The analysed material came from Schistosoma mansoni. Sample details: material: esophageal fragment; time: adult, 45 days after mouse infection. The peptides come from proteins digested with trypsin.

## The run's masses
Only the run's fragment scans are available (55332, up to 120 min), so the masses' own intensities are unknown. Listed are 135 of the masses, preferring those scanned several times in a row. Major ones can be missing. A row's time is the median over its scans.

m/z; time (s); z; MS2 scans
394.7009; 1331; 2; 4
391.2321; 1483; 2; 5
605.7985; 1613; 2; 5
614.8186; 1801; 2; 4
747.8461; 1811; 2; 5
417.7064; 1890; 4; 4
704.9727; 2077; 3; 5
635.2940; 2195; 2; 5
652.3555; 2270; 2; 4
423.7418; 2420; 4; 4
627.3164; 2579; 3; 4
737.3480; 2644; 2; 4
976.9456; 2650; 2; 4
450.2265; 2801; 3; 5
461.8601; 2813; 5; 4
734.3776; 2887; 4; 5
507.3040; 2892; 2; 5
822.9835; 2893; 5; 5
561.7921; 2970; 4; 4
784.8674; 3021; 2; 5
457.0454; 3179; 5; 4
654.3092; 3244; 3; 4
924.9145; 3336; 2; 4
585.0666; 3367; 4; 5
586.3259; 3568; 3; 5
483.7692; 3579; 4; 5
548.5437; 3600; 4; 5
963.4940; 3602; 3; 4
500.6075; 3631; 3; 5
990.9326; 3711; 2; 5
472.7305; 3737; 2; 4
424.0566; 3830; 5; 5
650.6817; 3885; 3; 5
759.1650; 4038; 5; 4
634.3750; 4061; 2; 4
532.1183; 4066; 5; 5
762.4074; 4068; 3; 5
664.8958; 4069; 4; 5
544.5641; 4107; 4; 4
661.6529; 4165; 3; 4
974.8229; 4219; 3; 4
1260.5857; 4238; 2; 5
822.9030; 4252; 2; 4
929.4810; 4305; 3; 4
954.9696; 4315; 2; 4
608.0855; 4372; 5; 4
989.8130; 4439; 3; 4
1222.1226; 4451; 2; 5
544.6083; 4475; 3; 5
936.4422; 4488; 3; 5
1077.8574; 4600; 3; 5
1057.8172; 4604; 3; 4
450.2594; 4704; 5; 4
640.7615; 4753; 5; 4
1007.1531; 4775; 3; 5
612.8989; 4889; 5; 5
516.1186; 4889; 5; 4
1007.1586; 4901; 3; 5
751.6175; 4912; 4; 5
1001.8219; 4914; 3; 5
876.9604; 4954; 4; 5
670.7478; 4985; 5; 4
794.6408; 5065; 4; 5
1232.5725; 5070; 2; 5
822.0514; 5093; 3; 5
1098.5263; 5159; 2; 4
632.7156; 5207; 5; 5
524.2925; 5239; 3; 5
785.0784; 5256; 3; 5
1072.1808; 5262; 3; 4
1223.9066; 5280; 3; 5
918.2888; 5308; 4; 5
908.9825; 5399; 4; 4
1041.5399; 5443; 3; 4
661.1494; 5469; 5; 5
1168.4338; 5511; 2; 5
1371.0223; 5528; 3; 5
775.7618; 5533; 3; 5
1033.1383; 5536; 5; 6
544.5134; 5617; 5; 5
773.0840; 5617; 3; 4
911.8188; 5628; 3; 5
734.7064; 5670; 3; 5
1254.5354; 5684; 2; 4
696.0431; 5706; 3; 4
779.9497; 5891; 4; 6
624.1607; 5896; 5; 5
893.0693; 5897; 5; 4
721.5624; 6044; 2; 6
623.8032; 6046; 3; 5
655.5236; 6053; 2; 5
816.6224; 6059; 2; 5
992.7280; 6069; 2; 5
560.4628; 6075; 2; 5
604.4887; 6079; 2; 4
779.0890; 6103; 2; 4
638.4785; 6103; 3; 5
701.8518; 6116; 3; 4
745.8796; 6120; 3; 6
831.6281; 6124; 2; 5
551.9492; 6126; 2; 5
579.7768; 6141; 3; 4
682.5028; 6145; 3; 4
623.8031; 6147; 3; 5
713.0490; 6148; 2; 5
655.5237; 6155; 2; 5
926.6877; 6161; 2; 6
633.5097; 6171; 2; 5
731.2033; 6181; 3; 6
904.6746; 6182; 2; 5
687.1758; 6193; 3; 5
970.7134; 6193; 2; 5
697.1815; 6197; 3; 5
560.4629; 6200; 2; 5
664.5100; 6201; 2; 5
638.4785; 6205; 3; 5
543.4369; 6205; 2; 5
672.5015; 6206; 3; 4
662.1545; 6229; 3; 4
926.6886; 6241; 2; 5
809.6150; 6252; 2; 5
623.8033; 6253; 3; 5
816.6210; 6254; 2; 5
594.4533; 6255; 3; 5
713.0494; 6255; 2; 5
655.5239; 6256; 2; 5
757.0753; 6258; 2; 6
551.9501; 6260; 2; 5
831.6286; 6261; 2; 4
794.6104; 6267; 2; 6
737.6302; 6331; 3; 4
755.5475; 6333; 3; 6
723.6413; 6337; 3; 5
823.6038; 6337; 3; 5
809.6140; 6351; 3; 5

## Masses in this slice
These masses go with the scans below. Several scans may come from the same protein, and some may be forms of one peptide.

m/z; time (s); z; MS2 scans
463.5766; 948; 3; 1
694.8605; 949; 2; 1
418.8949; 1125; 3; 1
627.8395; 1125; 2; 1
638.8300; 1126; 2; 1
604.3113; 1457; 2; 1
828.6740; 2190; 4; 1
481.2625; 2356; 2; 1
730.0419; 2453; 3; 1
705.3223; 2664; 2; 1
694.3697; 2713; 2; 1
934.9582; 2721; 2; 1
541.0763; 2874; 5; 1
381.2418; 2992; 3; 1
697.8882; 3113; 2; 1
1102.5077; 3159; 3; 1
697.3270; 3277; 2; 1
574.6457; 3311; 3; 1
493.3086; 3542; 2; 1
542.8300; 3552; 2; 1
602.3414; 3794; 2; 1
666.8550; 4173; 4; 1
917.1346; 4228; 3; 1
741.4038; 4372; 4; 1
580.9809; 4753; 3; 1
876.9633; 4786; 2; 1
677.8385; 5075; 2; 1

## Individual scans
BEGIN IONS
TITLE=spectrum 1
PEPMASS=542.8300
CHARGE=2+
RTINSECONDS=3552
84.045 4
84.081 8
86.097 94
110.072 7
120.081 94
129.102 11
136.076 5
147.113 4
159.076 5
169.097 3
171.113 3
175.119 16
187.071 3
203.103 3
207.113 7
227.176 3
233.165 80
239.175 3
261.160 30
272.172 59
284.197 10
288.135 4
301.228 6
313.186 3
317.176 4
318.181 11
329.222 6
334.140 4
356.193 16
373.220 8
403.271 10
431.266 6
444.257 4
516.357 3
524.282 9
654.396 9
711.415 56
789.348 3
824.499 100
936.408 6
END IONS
Peptide matches: {"FILGLPAPTR": "secure"}
From: Neuropeptide-Like Protein (G4VD53)
Peaks accounted for:
immonium L/I: 86.10
immonium F: 120.08
internal-PA: 169.10
internal-LG: 171.11
y(1): 175.12
internal-IL: 227.18
a(2): 233.17
b(2): 261.16
internal-ILG: 284.20
y(3)-NH3: 356.19
y(3): 373.22
a(4): 403.27
b(4): 431.27
y(4): 444.26
y(5)-NH3: 524.28
y(6): 654.40
y(7): 711.42
y(8): 824.50

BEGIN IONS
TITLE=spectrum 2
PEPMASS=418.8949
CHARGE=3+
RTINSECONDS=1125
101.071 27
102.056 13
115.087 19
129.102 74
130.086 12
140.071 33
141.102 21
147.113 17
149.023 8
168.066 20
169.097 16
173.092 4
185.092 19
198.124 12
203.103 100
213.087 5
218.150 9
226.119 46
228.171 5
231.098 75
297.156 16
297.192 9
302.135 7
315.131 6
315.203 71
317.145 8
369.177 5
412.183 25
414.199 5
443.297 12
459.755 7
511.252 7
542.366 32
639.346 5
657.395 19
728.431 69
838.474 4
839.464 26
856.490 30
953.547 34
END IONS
Peptide matches: {"TEAPQADVKPAK": "secure"}
From: Large ribosomal subunit protein P2 (G4VFI4)
Peaks accounted for:
immonium Q: 101.07
immonium E: 102.06
y(1)-H2O: 129.10
y(1)-NH3: 130.09
internal-AP-CO: 141.10
y(1): 147.11
internal-AP: 169.10
internal-PQ-CO: 198.12
a(2): 203.10
b(2)-H2O: 213.09
y(2): 218.15
internal-PQ: 226.12
internal-VK: 228.17
b(2): 231.10
internal-APQ: 297.16
y(3)-H2O: 297.19
b(3): 302.14
internal-QAD: 315.13
y(3): 315.20
internal-PQAD: 412.18
internal-QADV: 414.20
y(4): 443.30
internal-PQADV: 511.25
y(5): 542.37
internal-PQADVK: 639.35
y(6): 657.40
y(7): 728.43
y(8)-H2O: 838.47
y(8)-NH3: 839.46
y(8): 856.49
y(9): 953.55

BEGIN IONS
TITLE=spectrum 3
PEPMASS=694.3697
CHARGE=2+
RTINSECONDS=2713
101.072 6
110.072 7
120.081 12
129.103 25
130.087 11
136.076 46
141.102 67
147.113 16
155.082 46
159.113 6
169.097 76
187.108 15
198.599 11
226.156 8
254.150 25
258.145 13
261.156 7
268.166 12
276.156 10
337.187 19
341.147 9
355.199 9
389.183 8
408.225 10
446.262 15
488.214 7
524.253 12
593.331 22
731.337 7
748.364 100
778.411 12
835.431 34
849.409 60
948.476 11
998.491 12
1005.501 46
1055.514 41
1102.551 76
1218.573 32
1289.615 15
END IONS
Peptide matches: {"VSVPGVTPNEFNK": "probable"}
From: Transmembrane 9 superfamily member (A0A5K4F0B1)
Peaks accounted for:
immonium F: 120.08
y(1)-H2O: 129.10
y(1)-NH3: 130.09
y(1): 147.11
internal-PG: 155.08
a(2): 159.11
b(2)-H2O: 169.10
b(2): 187.11
internal-VPG: 254.15
internal-GVT: 258.15
y(2): 261.16
b(3)-H2O: 268.17
internal-PNE: 341.15
internal-PGVT: 355.20
y(3): 408.23
internal-PNEF: 488.21
y(6)-NH3: 731.34
y(6): 748.36
y(7): 849.41
y(8): 948.48
y(9): 1005.50
y(10): 1102.55

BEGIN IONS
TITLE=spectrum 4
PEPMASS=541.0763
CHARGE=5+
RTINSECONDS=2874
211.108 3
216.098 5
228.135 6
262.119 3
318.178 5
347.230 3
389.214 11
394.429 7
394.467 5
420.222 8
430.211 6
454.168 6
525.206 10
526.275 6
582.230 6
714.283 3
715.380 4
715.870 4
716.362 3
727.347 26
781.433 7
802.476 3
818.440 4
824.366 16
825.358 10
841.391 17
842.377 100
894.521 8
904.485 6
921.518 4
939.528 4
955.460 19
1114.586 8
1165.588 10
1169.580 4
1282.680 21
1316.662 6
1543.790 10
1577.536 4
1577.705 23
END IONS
Peptide matches: no confident match

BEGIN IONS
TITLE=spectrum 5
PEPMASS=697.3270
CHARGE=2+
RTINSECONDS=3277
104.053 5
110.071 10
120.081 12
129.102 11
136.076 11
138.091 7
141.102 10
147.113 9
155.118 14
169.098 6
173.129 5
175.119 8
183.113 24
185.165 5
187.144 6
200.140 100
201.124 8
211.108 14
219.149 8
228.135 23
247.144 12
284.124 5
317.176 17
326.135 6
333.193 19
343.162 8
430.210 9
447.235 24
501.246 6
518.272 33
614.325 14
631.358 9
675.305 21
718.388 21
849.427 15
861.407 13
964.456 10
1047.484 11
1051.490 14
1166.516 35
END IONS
Peptide matches: {"NLDSDMSIANWK": "secure"}
From: Transmembrane 9 superfamily member (A0A5K4F0B1)
Peaks accounted for:
immonium M: 104.05
y(1)-H2O: 129.10
y(1): 147.11
internal-SI-CO: 173.13
internal-SI-H2O: 183.11
a(2): 200.14
internal-SI: 201.12
b(2)-NH3: 211.11
b(2): 228.14
b(3)-NH3: 326.14
y(2): 333.19
b(3): 343.16
y(3)-NH3: 430.21
y(3): 447.24
y(4)-NH3: 501.25
y(4): 518.27
y(5)-NH3: 614.33
y(5): 631.36
y(6): 718.39
y(7): 849.43
y(8): 964.46
y(9): 1051.49
y(10): 1166.52

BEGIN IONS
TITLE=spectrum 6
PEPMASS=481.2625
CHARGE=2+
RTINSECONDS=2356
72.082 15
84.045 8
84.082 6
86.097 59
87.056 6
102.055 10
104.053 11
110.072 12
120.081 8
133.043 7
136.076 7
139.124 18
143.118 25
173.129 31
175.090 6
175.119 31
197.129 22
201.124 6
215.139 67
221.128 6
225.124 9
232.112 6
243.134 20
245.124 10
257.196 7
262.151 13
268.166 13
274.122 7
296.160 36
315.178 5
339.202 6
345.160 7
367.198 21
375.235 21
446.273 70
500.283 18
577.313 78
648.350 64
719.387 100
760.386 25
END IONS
Peptide matches: {"ELAAMAISR": "secure"}
From: Actin-related protein 2/3 complex subunit 3 (G4VSI1)
Peaks accounted for:
immonium E-H2O: 84.05
immonium L/I: 86.10
a(1): 102.06
immonium M: 104.05
internal-IS-CO: 173.13
y(1): 175.12
internal-IS: 201.12
a(2): 215.14
b(2)-H2O: 225.12
b(2): 243.13
y(2)-NH3: 245.12
y(2): 262.15
internal-AAM: 274.12
b(3)-H2O: 296.16
internal-AAMA: 345.16
b(4)-H2O: 367.20
y(3): 375.24
y(4): 446.27
y(5): 577.31
y(6): 648.35
y(7): 719.39

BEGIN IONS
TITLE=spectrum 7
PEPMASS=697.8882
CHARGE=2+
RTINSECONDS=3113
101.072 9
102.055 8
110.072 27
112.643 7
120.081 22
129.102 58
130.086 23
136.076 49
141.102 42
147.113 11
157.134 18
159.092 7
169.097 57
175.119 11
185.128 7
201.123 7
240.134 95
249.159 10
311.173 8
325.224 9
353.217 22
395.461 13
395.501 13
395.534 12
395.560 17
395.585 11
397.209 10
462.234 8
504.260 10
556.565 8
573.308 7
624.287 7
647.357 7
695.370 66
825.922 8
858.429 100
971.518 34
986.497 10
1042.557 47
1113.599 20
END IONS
Peptide matches: {"IAPAALYGLQYSK": "secure"}
From: ADP-ribosylhydrolase ARH3 (G4VBG8)
Peaks accounted for:
immonium Q: 101.07
y(1)-H2O: 129.10
y(1)-NH3: 130.09
immonium Y: 136.08
internal-AP-CO: 141.10
y(1): 147.11
a(2): 157.13
internal-AP: 169.10
b(2): 185.13
internal-APA: 240.13
internal-APAA: 311.17
a(4): 325.22
b(4): 353.22
y(3): 397.21
internal-YGLQ: 462.23
y(6): 695.37
y(7): 858.43
y(8): 971.52
y(9): 1042.56
y(10): 1113.60

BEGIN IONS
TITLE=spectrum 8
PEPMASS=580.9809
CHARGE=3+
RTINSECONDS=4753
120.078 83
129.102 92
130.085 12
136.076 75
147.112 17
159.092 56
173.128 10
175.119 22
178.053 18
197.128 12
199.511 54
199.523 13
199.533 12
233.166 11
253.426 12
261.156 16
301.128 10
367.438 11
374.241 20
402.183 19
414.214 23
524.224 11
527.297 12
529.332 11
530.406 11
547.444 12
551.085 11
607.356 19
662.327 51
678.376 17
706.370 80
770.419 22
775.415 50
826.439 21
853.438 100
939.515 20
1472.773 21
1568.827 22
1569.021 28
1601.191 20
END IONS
Peptide matches: {"MRYLAAFLLC(+57.02)QLGGK": "secure"}
From: Large ribosomal subunit protein P2 (G4VFI4)
Peaks accounted for:
immonium F: 120.08
y(1)-H2O: 129.10
y(1)-NH3: 130.09
immonium Y: 136.08
y(1): 147.11
y(3): 261.16
y(4): 374.24
internal-LC(+57.02)Q: 402.18
y(6): 662.33
a(6): 678.38
b(6): 706.37
y(7): 775.42
b(7): 853.44

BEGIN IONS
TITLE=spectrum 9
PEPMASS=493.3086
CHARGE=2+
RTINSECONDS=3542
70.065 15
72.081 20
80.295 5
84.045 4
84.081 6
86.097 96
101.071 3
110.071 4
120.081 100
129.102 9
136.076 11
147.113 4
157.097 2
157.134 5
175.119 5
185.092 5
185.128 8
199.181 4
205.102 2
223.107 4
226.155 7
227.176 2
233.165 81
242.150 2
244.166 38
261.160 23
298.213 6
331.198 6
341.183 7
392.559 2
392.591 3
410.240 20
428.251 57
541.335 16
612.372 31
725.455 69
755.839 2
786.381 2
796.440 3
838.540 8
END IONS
Peptide matches: {"FLLALPSPK": "secure"}
From: Neuropeptide-Like Protein (G4VD53)
Peaks accounted for:
immonium P: 70.07
immonium K-NH3: 84.08
immonium L/I: 86.10
immonium F: 120.08
y(1)-H2O: 129.10
y(1): 147.11
internal-PS-CO: 157.10
internal-LA-CO: 157.13
internal-PS: 185.09
internal-LA: 185.13
internal-LL-CO: 199.18
y(2)-H2O: 226.16
internal-LL: 227.18
a(2): 233.17
y(2): 244.17
b(2): 261.16
internal-LLA: 298.21
y(3): 331.20
y(4)-H2O: 410.24
y(4): 428.25
y(5): 541.34
y(6): 612.37
y(7): 725.46
y(8): 838.54

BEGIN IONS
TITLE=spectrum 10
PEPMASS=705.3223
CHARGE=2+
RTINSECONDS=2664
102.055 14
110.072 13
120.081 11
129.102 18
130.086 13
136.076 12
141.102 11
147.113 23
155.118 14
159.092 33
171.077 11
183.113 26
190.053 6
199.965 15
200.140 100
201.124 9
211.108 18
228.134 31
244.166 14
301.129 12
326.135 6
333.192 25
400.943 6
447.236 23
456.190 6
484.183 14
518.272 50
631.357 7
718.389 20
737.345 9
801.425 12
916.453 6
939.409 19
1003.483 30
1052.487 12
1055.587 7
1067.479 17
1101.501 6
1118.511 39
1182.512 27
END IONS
Compared with scan 5, this peptide measures about 15.99 Da heavier. The peaks in common include scan 5's b(2), y(1), y(2), y(3), y(4), y(5) and y(6). Shifted by that mass: scan 5's y(9) to 1067.48, y(10) to 1182.51.
Peptide matches: {"NLDSDM(+15.99)SIANWK": "secure"}
From: Transmembrane 9 superfamily member (A0A5K4F0B1)
Peaks accounted for:
y(1)-H2O: 129.10
y(1)-NH3: 130.09
y(1): 147.11
immonium W: 159.09
internal-SI-H2O: 183.11
a(2): 200.14
internal-SI: 201.12
b(2)-NH3: 211.11
b(2): 228.13
internal-NW: 301.13
b(3)-NH3: 326.14
y(2): 333.19
y(3): 447.24
y(4): 518.27
y(5): 631.36
y(6): 718.39
y(7)-CH4SO: 801.43
y(8)-CH4SO: 916.45
y(9)-CH4SO: 1003.48
y(9): 1067.48
y(10)-CH4SO: 1118.51
y(10): 1182.51

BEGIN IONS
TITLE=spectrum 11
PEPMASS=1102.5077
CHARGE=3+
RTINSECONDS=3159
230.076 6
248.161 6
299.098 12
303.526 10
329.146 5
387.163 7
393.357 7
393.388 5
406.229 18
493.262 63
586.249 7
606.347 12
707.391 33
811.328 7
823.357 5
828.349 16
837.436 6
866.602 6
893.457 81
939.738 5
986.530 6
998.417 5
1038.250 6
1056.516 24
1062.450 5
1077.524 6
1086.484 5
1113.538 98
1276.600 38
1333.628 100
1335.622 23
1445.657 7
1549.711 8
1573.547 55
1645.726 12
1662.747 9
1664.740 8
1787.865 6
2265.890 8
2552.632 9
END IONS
Peptide matches: {"YTTGYNQSTVNDSLVNSQGYGYGETISGTTK": "probable"}
From: Putative solute carrier family 17, member 7 (Vesicular glutamate transporter) (A0A3Q0KLG2)
Peaks accounted for:
internal-ND: 230.08
y(2): 248.16
internal-VND: 329.15
internal-NSQG: 387.16
y(4): 406.23
y(5): 493.26
b(5): 586.25
y(6): 606.35
y(7): 707.39
b(7)-NH3: 811.33
b(7): 828.35
y(9): 893.46
b(9)-H2O: 998.42
y(10): 1056.52
y(11): 1113.54
y(12): 1276.60
y(13): 1333.63
y(16)-NH3: 1645.73
y(16): 1662.75

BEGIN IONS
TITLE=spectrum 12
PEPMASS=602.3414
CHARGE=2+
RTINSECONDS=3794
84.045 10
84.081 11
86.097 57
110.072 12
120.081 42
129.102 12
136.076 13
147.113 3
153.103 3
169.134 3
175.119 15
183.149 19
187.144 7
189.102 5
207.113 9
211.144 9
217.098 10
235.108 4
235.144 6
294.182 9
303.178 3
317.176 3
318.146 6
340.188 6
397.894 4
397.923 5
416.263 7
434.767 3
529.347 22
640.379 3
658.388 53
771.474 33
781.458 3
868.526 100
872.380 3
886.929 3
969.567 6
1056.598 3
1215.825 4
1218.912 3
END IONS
Peptide matches: {"FSTPLELLQR": "secure"}
From: ADP-ribosylhydrolase ARH3 (G4VBG8)
Peaks accounted for:
immonium E-H2O: 84.05
immonium L/I: 86.10
immonium F: 120.08
y(1): 175.12
internal-PL-CO: 183.15
a(2): 207.11
internal-PL: 211.14
b(2)-H2O: 217.10
b(2): 235.11
y(2): 303.18
b(3)-H2O: 318.15
internal-PLE: 340.19
y(3): 416.26
y(7)++: 434.77
y(4): 529.35
y(5)-H2O: 640.38
y(5): 658.39
y(6): 771.47
y(7): 868.53
y(8): 969.57
y(9): 1056.60

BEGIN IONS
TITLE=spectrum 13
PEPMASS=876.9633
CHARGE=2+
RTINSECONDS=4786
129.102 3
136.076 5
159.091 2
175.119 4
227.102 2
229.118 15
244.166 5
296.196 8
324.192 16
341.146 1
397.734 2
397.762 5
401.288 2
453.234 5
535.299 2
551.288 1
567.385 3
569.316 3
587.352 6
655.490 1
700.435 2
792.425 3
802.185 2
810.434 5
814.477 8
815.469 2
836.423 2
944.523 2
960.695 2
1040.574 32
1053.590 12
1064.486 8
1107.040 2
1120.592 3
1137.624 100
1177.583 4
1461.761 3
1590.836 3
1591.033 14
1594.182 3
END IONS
Peptide matches: {"(-17.03)-QLVEYPPENIGEILR": "secure"}
From: Transmembrane 9 superfamily member (A0A5K4F0B1)
Peaks accounted for:
immonium Y: 136.08
y(1): 175.12
internal-PE: 227.10
internal-VE: 229.12
a(3): 296.20
b(3): 324.19
internal-PEN: 341.15
y(3): 401.29
b(4): 453.23
y(10)++: 569.32
y(5): 587.35
y(6): 700.44
y(7): 814.48
y(9): 1040.57
y(10)-NH3: 1120.59
y(10): 1137.62

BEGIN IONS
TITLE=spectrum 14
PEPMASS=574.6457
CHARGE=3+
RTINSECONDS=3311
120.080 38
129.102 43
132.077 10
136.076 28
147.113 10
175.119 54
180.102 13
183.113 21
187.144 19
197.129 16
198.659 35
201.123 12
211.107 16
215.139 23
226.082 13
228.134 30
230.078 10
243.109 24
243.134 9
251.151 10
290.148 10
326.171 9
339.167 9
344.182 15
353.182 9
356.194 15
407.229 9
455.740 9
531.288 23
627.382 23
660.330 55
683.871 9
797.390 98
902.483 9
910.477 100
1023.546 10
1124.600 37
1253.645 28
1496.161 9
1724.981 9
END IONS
Peptide matches: {"INQLETILHEQIDR": "secure"}
From: Voltage-gated hydrogen channel 1 (G4LWE5)
Peaks accounted for:
y(1): 175.12
internal-TI-CO: 187.14
internal-TI-H2O: 197.13
b(2)-NH3: 211.11
internal-TI: 215.14
b(2): 228.13
internal-NQ: 243.11
internal-LE: 243.13
internal-LH: 251.15
y(2): 290.15
internal-LET-H2O: 326.17
b(3)-NH3: 339.17
internal-LET: 344.18
b(3): 356.19
y(7)++: 455.74
y(4): 531.29
y(5): 660.33
y(11)++: 683.87
y(6): 797.39
y(7): 910.48
y(8): 1023.55
y(9): 1124.60
y(10): 1253.65

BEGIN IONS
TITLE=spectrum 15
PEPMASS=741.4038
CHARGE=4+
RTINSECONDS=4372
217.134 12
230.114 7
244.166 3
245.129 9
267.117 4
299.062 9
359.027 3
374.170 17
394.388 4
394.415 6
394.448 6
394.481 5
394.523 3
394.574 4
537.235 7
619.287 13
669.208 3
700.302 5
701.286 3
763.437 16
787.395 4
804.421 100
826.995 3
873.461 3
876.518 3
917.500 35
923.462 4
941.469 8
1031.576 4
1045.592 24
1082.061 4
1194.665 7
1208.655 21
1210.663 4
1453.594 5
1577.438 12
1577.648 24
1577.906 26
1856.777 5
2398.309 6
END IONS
Peptide matches: {"AVKLTSYLTQLPFEYYKLPFC(+57.02)RPK": "probable"}
From: Transmembrane 9 superfamily member (A0A5K4F0B1)
Peaks accounted for:
internal-PF-CO: 217.13
internal-TQ: 230.11
y(2): 244.17
internal-PF: 245.13
internal-PFE: 374.17
internal-PFEY: 537.24
internal-PFEYY: 700.30
b(7): 763.44
y(6)-NH3: 787.40
y(6): 804.42
b(8): 876.52
y(7): 917.50
y(8): 1045.59
y(9): 1208.66

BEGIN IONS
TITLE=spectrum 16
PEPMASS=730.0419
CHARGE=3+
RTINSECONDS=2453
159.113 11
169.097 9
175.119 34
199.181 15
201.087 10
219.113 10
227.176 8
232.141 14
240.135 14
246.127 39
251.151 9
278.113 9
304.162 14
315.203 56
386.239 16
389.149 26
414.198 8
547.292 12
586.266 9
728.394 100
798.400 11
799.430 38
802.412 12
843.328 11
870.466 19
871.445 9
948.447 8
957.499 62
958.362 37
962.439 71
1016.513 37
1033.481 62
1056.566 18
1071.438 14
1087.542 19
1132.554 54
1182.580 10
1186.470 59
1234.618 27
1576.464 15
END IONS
Peptide matches: {"KLSSMPSAC(+57.02)AVVSAAPSSAAPAK": "secure"}
From: Large ribosomal subunit protein P2 (G4VFI4)
Peaks accounted for:
internal-AP: 169.10
internal-AAP: 240.14
y(3): 315.20
y(4): 386.24
internal-PSSAA: 414.20
b(5): 547.29
internal-PSAC(+57.02)AV: 586.27
y(8): 728.39
y(9): 799.43
b(8): 802.41
y(10): 870.47
y(11): 957.50
b(9): 962.44
b(10): 1033.48
y(12): 1056.57
b(11): 1132.55

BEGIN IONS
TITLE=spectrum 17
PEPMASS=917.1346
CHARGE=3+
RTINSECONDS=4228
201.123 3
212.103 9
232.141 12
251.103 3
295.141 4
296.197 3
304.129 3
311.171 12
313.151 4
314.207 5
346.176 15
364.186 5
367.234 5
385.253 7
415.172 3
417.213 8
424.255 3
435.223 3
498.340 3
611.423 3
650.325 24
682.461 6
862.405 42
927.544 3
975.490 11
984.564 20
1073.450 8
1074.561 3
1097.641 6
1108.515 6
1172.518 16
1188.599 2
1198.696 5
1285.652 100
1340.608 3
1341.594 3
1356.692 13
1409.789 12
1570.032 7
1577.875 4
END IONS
Peptide matches: {"(+42.01)-M(+15.99)FVHHSEFVPAPNTIGNMALLPLR": "probable"}
From: Actin-related protein 2/3 complex subunit 3 (G4VSI1)
Peaks accounted for:
internal-PNT-H2O: 295.14
internal-PNT: 313.15
y(3): 385.25
y(4): 498.34
y(5): 611.42
y(6): 682.46
y(8): 927.54
y(9): 984.56
b(8): 1073.45
y(10): 1097.64
b(9)-CH4SO: 1108.52
b(9): 1172.52
y(11): 1198.70
b(11): 1340.61
y(13): 1409.79
y(15): 1577.88
Likely co-fragmented peptide: YSILAPNVIPDGFVDGR (2+, m/z 916.98): y(2) 232.14, b(2) 251.10, b(3) 364.19, y(6) 650.33, y(8) 862.41, y(9) 975.49, y(10) 1074.56, y(11) 1188.60, y(12) 1285.65, y(13) 1356.69

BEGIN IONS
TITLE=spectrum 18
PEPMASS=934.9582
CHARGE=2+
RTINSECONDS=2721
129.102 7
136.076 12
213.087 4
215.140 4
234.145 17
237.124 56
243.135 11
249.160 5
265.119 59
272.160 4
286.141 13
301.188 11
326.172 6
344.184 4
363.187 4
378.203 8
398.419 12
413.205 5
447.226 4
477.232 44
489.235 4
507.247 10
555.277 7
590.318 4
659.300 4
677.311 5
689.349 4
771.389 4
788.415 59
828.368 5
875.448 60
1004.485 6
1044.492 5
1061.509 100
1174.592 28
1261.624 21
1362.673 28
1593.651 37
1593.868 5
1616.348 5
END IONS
Peptide matches: {"TYIETSIGESPTINESK": "secure"}
From: Putative solute carrier family 17, member 7 (Vesicular glutamate transporter) (A0A3Q0KLG2)
Peaks accounted for:
y(1)-H2O: 129.10
immonium Y: 136.08
internal-TI: 215.14
y(2): 234.15
a(2): 237.12
internal-IE: 243.14
b(2): 265.12
internal-SPT: 286.14
internal-IET-H2O: 326.17
internal-IET: 344.18
y(3): 363.19
b(3): 378.20
y(4): 477.23
b(4)-H2O: 489.24
b(4): 507.25
internal-PTINE: 555.28
y(5): 590.32
b(6)-H2O: 677.31
y(7)-NH3: 771.39
y(7): 788.42
y(8): 875.45
y(9): 1004.49
y(10)-NH3: 1044.49
y(10): 1061.51
y(11): 1174.59
y(12): 1261.62
y(13): 1362.67

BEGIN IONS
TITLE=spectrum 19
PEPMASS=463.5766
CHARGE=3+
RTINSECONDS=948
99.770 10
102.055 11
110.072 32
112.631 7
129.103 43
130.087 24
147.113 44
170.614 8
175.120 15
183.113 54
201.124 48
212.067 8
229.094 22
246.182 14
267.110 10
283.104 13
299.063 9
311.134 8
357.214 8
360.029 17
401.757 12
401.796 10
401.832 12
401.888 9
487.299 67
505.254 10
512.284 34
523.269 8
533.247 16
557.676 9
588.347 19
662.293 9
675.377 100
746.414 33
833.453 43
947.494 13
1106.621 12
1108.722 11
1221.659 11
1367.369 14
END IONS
Peptide matches: {"EVVNNSASTPSKR": "secure"}
From: dolichyl-P-Man:Man5GlcNAc2-PP-dolichol alpha-1,3-mannosyltransferase (A0A3Q0KPR0)
Peaks accounted for:
a(1): 102.06
y(1): 175.12
a(2): 201.12
internal-NN: 229.09
y(4): 487.30
y(5): 588.35
y(6): 675.38
y(7): 746.41
y(8): 833.45
y(9): 947.49

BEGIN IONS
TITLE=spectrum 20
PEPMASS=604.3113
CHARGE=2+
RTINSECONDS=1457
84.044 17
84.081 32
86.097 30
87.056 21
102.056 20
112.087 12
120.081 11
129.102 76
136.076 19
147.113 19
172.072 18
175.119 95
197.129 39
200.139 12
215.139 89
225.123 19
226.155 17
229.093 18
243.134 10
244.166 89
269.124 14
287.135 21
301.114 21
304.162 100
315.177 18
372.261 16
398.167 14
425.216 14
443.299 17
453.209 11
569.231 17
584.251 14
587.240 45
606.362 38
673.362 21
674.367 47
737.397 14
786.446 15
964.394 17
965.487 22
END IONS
Peptide matches: {"ELNNMYAKPK": "secure"}
From: Actin-related protein 2/3 complex subunit 3 (G4VSI1)
Peaks accounted for:
immonium E-H2O: 84.04
immonium K-NH3: 84.08
immonium L/I: 86.10
immonium N: 87.06
a(1): 102.06
y(1)-H2O: 129.10
immonium Y: 136.08
y(1): 147.11
a(2): 215.14
b(2)-H2O: 225.12
y(2)-H2O: 226.16
b(2): 243.13
y(2): 244.17
y(3): 372.26
y(4): 443.30
b(4)-H2O: 453.21
b(5)-H2O: 584.25
y(5): 606.36
y(6): 737.40
y(8): 965.49

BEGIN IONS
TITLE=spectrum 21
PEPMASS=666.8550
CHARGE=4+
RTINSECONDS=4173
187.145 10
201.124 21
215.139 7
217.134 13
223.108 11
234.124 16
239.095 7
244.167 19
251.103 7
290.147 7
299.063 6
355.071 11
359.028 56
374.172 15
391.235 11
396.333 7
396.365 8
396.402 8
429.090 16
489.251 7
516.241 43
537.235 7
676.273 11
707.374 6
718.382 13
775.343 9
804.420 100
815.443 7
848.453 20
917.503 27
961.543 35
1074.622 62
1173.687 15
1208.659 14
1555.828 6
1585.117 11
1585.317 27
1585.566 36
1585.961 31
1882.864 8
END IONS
Relative to scan 15, this peptide measures about 298.20 Da lighter. The peaks in common include scan 15's y(2), y(6), y(7) and y(9).
Peptide matches: {"LTSYLTQLPFEYYKLPFC(+57.02)RPK": "probable"}
From: Transmembrane 9 superfamily member (A0A5K4F0B1)
Peaks accounted for:
a(2): 187.15
b(2): 215.14
y(2): 244.17
internal-PFE: 374.17
internal-PFEY: 537.24
y(5): 707.37
y(6): 804.42
y(7): 917.50
y(9): 1208.66

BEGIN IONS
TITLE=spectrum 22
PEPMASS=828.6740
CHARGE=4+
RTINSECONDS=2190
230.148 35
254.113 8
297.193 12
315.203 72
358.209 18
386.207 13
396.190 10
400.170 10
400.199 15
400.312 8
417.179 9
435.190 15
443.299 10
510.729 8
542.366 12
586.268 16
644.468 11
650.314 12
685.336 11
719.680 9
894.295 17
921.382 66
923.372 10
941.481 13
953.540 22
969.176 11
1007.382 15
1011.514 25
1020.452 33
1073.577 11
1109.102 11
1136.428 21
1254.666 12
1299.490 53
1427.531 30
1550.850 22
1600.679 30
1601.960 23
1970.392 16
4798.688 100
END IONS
Compared with scan 2, this peptide measures about 2057.00 Da heavier. Recurring here: scan 2's y(3), y(4), y(5) and y(9).
Peptide matches: {"LSSM(+15.99)PSAC(+57.02)AVVSAAPSSAAPAKTEAPQADVKPAK": "probable"}
From: Large ribosomal subunit protein P2 (G4VFI4)
Peaks accounted for:
y(3)-H2O: 297.19
y(3): 315.20
b(4)-H2O: 417.18
b(4): 435.19
y(4): 443.30
y(5): 542.37
internal-PSAC(+57.02)AV: 586.27
b(9): 921.38
y(9): 953.54
b(10): 1020.45
y(12): 1254.67
y(15): 1550.85

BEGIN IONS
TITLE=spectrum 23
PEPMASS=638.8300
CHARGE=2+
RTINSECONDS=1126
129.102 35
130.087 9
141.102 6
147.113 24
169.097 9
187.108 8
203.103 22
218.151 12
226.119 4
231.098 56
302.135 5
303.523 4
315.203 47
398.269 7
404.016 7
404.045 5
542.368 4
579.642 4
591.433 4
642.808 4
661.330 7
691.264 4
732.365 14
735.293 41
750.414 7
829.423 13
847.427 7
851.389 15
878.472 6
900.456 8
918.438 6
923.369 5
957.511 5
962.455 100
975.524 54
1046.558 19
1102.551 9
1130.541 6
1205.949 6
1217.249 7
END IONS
Relative to scan 2, the neutral mass is about 21.98 Da heavier. Recurring here: scan 2's b(2), b(3), y(1), y(2), y(3) and y(5). Shifted by that mass: that scan's y(7) to 750.41, y(8) to 878.47, y(9) to 975.52.
Peptide matches: {"TEAPQADVKPAK with a sodium ion in place of a proton (+21.982 Da) (unlocalised)": "probable"}
From: Large ribosomal subunit protein P2 (G4VFI4)
Peaks accounted for:
y(1)-H2O: 129.10
y(1)-NH3: 130.09
internal-AP-CO: 141.10
y(1): 147.11
internal-AP: 169.10
a(2): 203.10
y(2): 218.15
internal-PQ: 226.12
b(2): 231.10
b(3): 302.14
y(3): 315.20
y(5): 542.37
internal-PQAD(+21.98)VK: 661.33
b(7): 735.29
y(7): 750.41
y(8): 878.47
y(9)-H2O: 957.51
b(9): 962.46
y(9): 975.52
y(10): 1046.56
a(11): 1102.55
b(11): 1130.54

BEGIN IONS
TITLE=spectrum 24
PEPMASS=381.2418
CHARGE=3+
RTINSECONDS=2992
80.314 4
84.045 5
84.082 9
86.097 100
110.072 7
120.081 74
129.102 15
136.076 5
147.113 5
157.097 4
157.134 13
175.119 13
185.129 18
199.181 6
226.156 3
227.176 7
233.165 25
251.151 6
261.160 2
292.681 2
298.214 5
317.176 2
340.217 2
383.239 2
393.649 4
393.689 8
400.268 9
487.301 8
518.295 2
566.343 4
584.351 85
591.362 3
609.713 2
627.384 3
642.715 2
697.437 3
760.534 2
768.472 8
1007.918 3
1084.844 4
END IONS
Against scan 9, this peptide measures about 156.10 Da heavier. Recurring here: scan 9's b(2). Shifted by that mass: that scan's y(2) to 400.27 (y(3) here), y(3) to 487.30 (y(4) here), y(4) to 584.35 (y(5) here), y(5) to 697.44 (y(6) here), y(6) to 768.47 (y(7) here).
Peptide matches: {"FLLALPSPKR": "secure"}
From: Neuropeptide-Like Protein (G4VD53)
Peaks accounted for:
immonium K-NH3: 84.08
immonium L/I: 86.10
immonium F: 120.08
internal-LA-CO: 157.13
y(1): 175.12
internal-LA: 185.13
internal-LL-CO: 199.18
internal-PK: 226.16
internal-LL: 227.18
a(2): 233.17
b(2): 261.16
y(5)++: 292.68
internal-LLA: 298.21
y(6)-H2O++: 340.22
y(3)-NH3: 383.24
y(3): 400.27
y(4): 487.30
y(5)-H2O: 566.34
y(5): 584.35
y(6): 697.44
y(7): 768.47

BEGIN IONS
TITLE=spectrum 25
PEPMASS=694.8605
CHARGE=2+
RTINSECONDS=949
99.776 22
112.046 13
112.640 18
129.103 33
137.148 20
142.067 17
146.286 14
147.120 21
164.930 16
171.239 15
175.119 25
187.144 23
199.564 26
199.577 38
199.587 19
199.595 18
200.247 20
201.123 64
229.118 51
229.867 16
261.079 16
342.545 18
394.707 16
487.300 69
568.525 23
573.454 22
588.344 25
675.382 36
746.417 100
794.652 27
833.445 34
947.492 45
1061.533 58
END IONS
Same neutral mass as scan 19, at another charge and at about the same time. Recurring here: that scan's y(1), y(4), y(5), y(6), y(7), y(8) and y(9).
Peptide matches: {"EVVNNSASTPSKR": "secure"}
From: dolichyl-P-Man:Man5GlcNAc2-PP-dolichol alpha-1,3-mannosyltransferase (A0A3Q0KPR0)
Peaks accounted for:
y(1): 175.12
a(2): 201.12
b(2): 229.12
y(4): 487.30
y(5): 588.34
y(6): 675.38
y(7): 746.42
y(8): 833.45
y(9): 947.49
y(10): 1061.53

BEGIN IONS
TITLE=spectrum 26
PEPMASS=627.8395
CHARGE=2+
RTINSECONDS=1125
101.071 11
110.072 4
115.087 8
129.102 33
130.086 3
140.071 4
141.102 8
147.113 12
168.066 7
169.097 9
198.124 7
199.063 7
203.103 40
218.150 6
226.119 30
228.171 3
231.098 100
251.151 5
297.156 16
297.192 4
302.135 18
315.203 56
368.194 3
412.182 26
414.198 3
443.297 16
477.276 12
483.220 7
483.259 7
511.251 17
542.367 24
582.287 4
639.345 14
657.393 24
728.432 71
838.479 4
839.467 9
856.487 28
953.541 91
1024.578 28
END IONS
The same neutral mass as scan 2, in a different charge state and at about the same time. Shared peaks include that scan's y(2), y(3), y(4), y(5), y(6), y(7), y(8) and y(9).
Peptide matches: {"TEAPQADVKPAK": "secure"}
From: Large ribosomal subunit protein P2 (G4VFI4)
Peaks accounted for:
immonium Q: 101.07
y(1)-H2O: 129.10
y(1)-NH3: 130.09
internal-AP-CO: 141.10
y(1): 147.11
internal-AP: 169.10
internal-PQ-CO: 198.12
a(2): 203.10
y(2): 218.15
internal-PQ: 226.12
internal-VK: 228.17
b(2): 231.10
internal-APQ: 297.16
y(3)-H2O: 297.19
b(3): 302.14
y(3): 315.20
internal-APQA: 368.19
internal-PQAD: 412.18
internal-QADV: 414.20
y(4): 443.30
y(9)++: 477.28
internal-PQADV: 511.25
y(5): 542.37
internal-PQADVK: 639.35
y(6): 657.39
y(7): 728.43
y(8)-H2O: 838.48
y(8)-NH3: 839.47
y(8): 856.49
y(9): 953.54
y(10): 1024.58

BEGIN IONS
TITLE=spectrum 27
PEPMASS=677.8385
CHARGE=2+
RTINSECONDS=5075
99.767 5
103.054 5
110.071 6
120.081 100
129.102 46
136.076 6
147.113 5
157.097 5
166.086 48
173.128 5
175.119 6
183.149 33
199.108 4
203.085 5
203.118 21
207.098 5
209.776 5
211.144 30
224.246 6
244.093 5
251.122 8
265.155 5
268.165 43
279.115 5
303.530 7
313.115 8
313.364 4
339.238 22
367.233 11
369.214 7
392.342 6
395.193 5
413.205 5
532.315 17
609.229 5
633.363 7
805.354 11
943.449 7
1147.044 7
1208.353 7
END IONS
Peptide matches: {"FMDQSLTPLGVF": "secure"}
From: Actin-related protein 2/3 complex subunit 3 (G4VSI1)
Peaks accounted for:
immonium F: 120.08
y(1): 166.09
a(2): 251.12
y(2): 265.16
internal-PLG: 268.17
b(2): 279.12
internal-PLGV: 367.23
internal-TPLG: 369.21
y(5): 532.32
b(5): 609.23
y(6): 633.36
b(7)-H2O: 805.35

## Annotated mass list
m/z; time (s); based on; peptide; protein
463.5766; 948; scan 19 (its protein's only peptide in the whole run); EVVNNSASTPSKR; dolichyl-P-Man:Man5GlcNAc2-PP-dolichol alpha-1,3-mannosyltransferase (A0A3Q0KPR0) (rests on one peptide)
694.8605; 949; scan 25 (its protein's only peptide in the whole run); EVVNNSASTPSKR; dolichyl-P-Man:Man5GlcNAc2-PP-dolichol alpha-1,3-mannosyltransferase (A0A3Q0KPR0) (rests on one peptide)
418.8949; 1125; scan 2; TEAPQADVKPAK; Large ribosomal subunit protein P2 (G4VFI4)
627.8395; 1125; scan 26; TEAPQADVKPAK; Large ribosomal subunit protein P2 (G4VFI4)
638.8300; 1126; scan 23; TEAPQADVKPAK, carrying a sodium ion in place of a proton (+21.982 Da) at an undetermined site; Large ribosomal subunit protein P2 (G4VFI4)
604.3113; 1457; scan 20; ELNNMYAKPK; Actin-related protein 2/3 complex subunit 3 (G4VSI1)
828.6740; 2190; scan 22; LSSM(+15.99)PSAC(+57.02)AVVSAAPSSAAPAKTEAPQADVKPAK; Large ribosomal subunit protein P2 (G4VFI4)
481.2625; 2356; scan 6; ELAAMAISR; Actin-related protein 2/3 complex subunit 3 (G4VSI1)
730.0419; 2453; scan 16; KLSSMPSAC(+57.02)AVVSAAPSSAAPAK; Large ribosomal subunit protein P2 (G4VFI4)
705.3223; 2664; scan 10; NLDSDM(+15.99)SIANWK; Transmembrane 9 superfamily member (A0A5K4F0B1)
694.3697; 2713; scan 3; VSVPGVTPNEFNK; Transmembrane 9 superfamily member (A0A5K4F0B1)
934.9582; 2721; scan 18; TYIETSIGESPTINESK; Putative solute carrier family 17, member 7 (Vesicular glutamate transporter) (A0A3Q0KLG2)
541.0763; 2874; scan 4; not assigned; -
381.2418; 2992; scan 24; FLLALPSPKR; Neuropeptide-Like Protein (G4VD53)
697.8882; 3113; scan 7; IAPAALYGLQYSK; ADP-ribosylhydrolase ARH3 (G4VBG8)
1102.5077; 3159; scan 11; YTTGYNQSTVNDSLVNSQGYGYGETISGTTK; Putative solute carrier family 17, member 7 (Vesicular glutamate transporter) (A0A3Q0KLG2)
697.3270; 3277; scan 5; NLDSDMSIANWK; Transmembrane 9 superfamily member (A0A5K4F0B1)
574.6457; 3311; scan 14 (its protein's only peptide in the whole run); INQLETILHEQIDR; Voltage-gated hydrogen channel 1 (G4LWE5) (rests on one peptide)
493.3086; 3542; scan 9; FLLALPSPK; Neuropeptide-Like Protein (G4VD53)
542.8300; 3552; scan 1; FILGLPAPTR; Neuropeptide-Like Protein (G4VD53)
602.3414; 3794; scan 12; FSTPLELLQR; ADP-ribosylhydrolase ARH3 (G4VBG8)
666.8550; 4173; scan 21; LTSYLTQLPFEYYKLPFC(+57.02)RPK; Transmembrane 9 superfamily member (A0A5K4F0B1)
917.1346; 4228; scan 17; (+42.01)-M(+15.99)FVHHSEFVPAPNTIGNMALLPLR; Actin-related protein 2/3 complex subunit 3 (G4VSI1)
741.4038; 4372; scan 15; AVKLTSYLTQLPFEYYKLPFC(+57.02)RPK; Transmembrane 9 superfamily member (A0A5K4F0B1)
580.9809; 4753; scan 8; MRYLAAFLLC(+57.02)QLGGK; Large ribosomal subunit protein P2 (G4VFI4)
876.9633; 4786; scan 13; (-17.03)-QLVEYPPENIGEILR; Transmembrane 9 superfamily member (A0A5K4F0B1)
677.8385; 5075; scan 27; FMDQSLTPLGVF; Actin-related protein 2/3 complex subunit 3 (G4VSI1)

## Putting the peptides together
- Scans 1, 9 and 24: 3 peptides of Neuropeptide-Like Protein (G4VD53). These scans cover residues 41-50 and 115-124 of its 127 residues.
- Scans 2, 8, 16, 22, 23 and 26: 4 peptides of Large ribosomal subunit protein P2 (G4VFI4). These scans cover residues 1-15 and 61-95 of its 114 residues.
- Scans 3, 5, 10, 13, 15 and 21: 5 peptides of Transmembrane 9 superfamily member (A0A5K4F0B1). These scans cover residues 19-31, 39-77 and 206-217 of its 633 residues.
- Scans 6, 17, 20 and 27: 4 peptides of Actin-related protein 2/3 complex subunit 3 (G4VSI1). These scans cover residues 1-24, 94-102, 114-123 and 170-181 of its 181 residues.
- Scans 7 and 12: 2 peptides of ADP-ribosylhydrolase ARH3 (G4VBG8). These scans cover residues 32-41 and 136-148 of its 352 residues.
- Scans 11 and 18: 2 peptides of Putative solute carrier family 17, member 7 (Vesicular glutamate transporter) (A0A3Q0KLG2). These scans cover residues 286-302 and 572-602 of its 613 residues.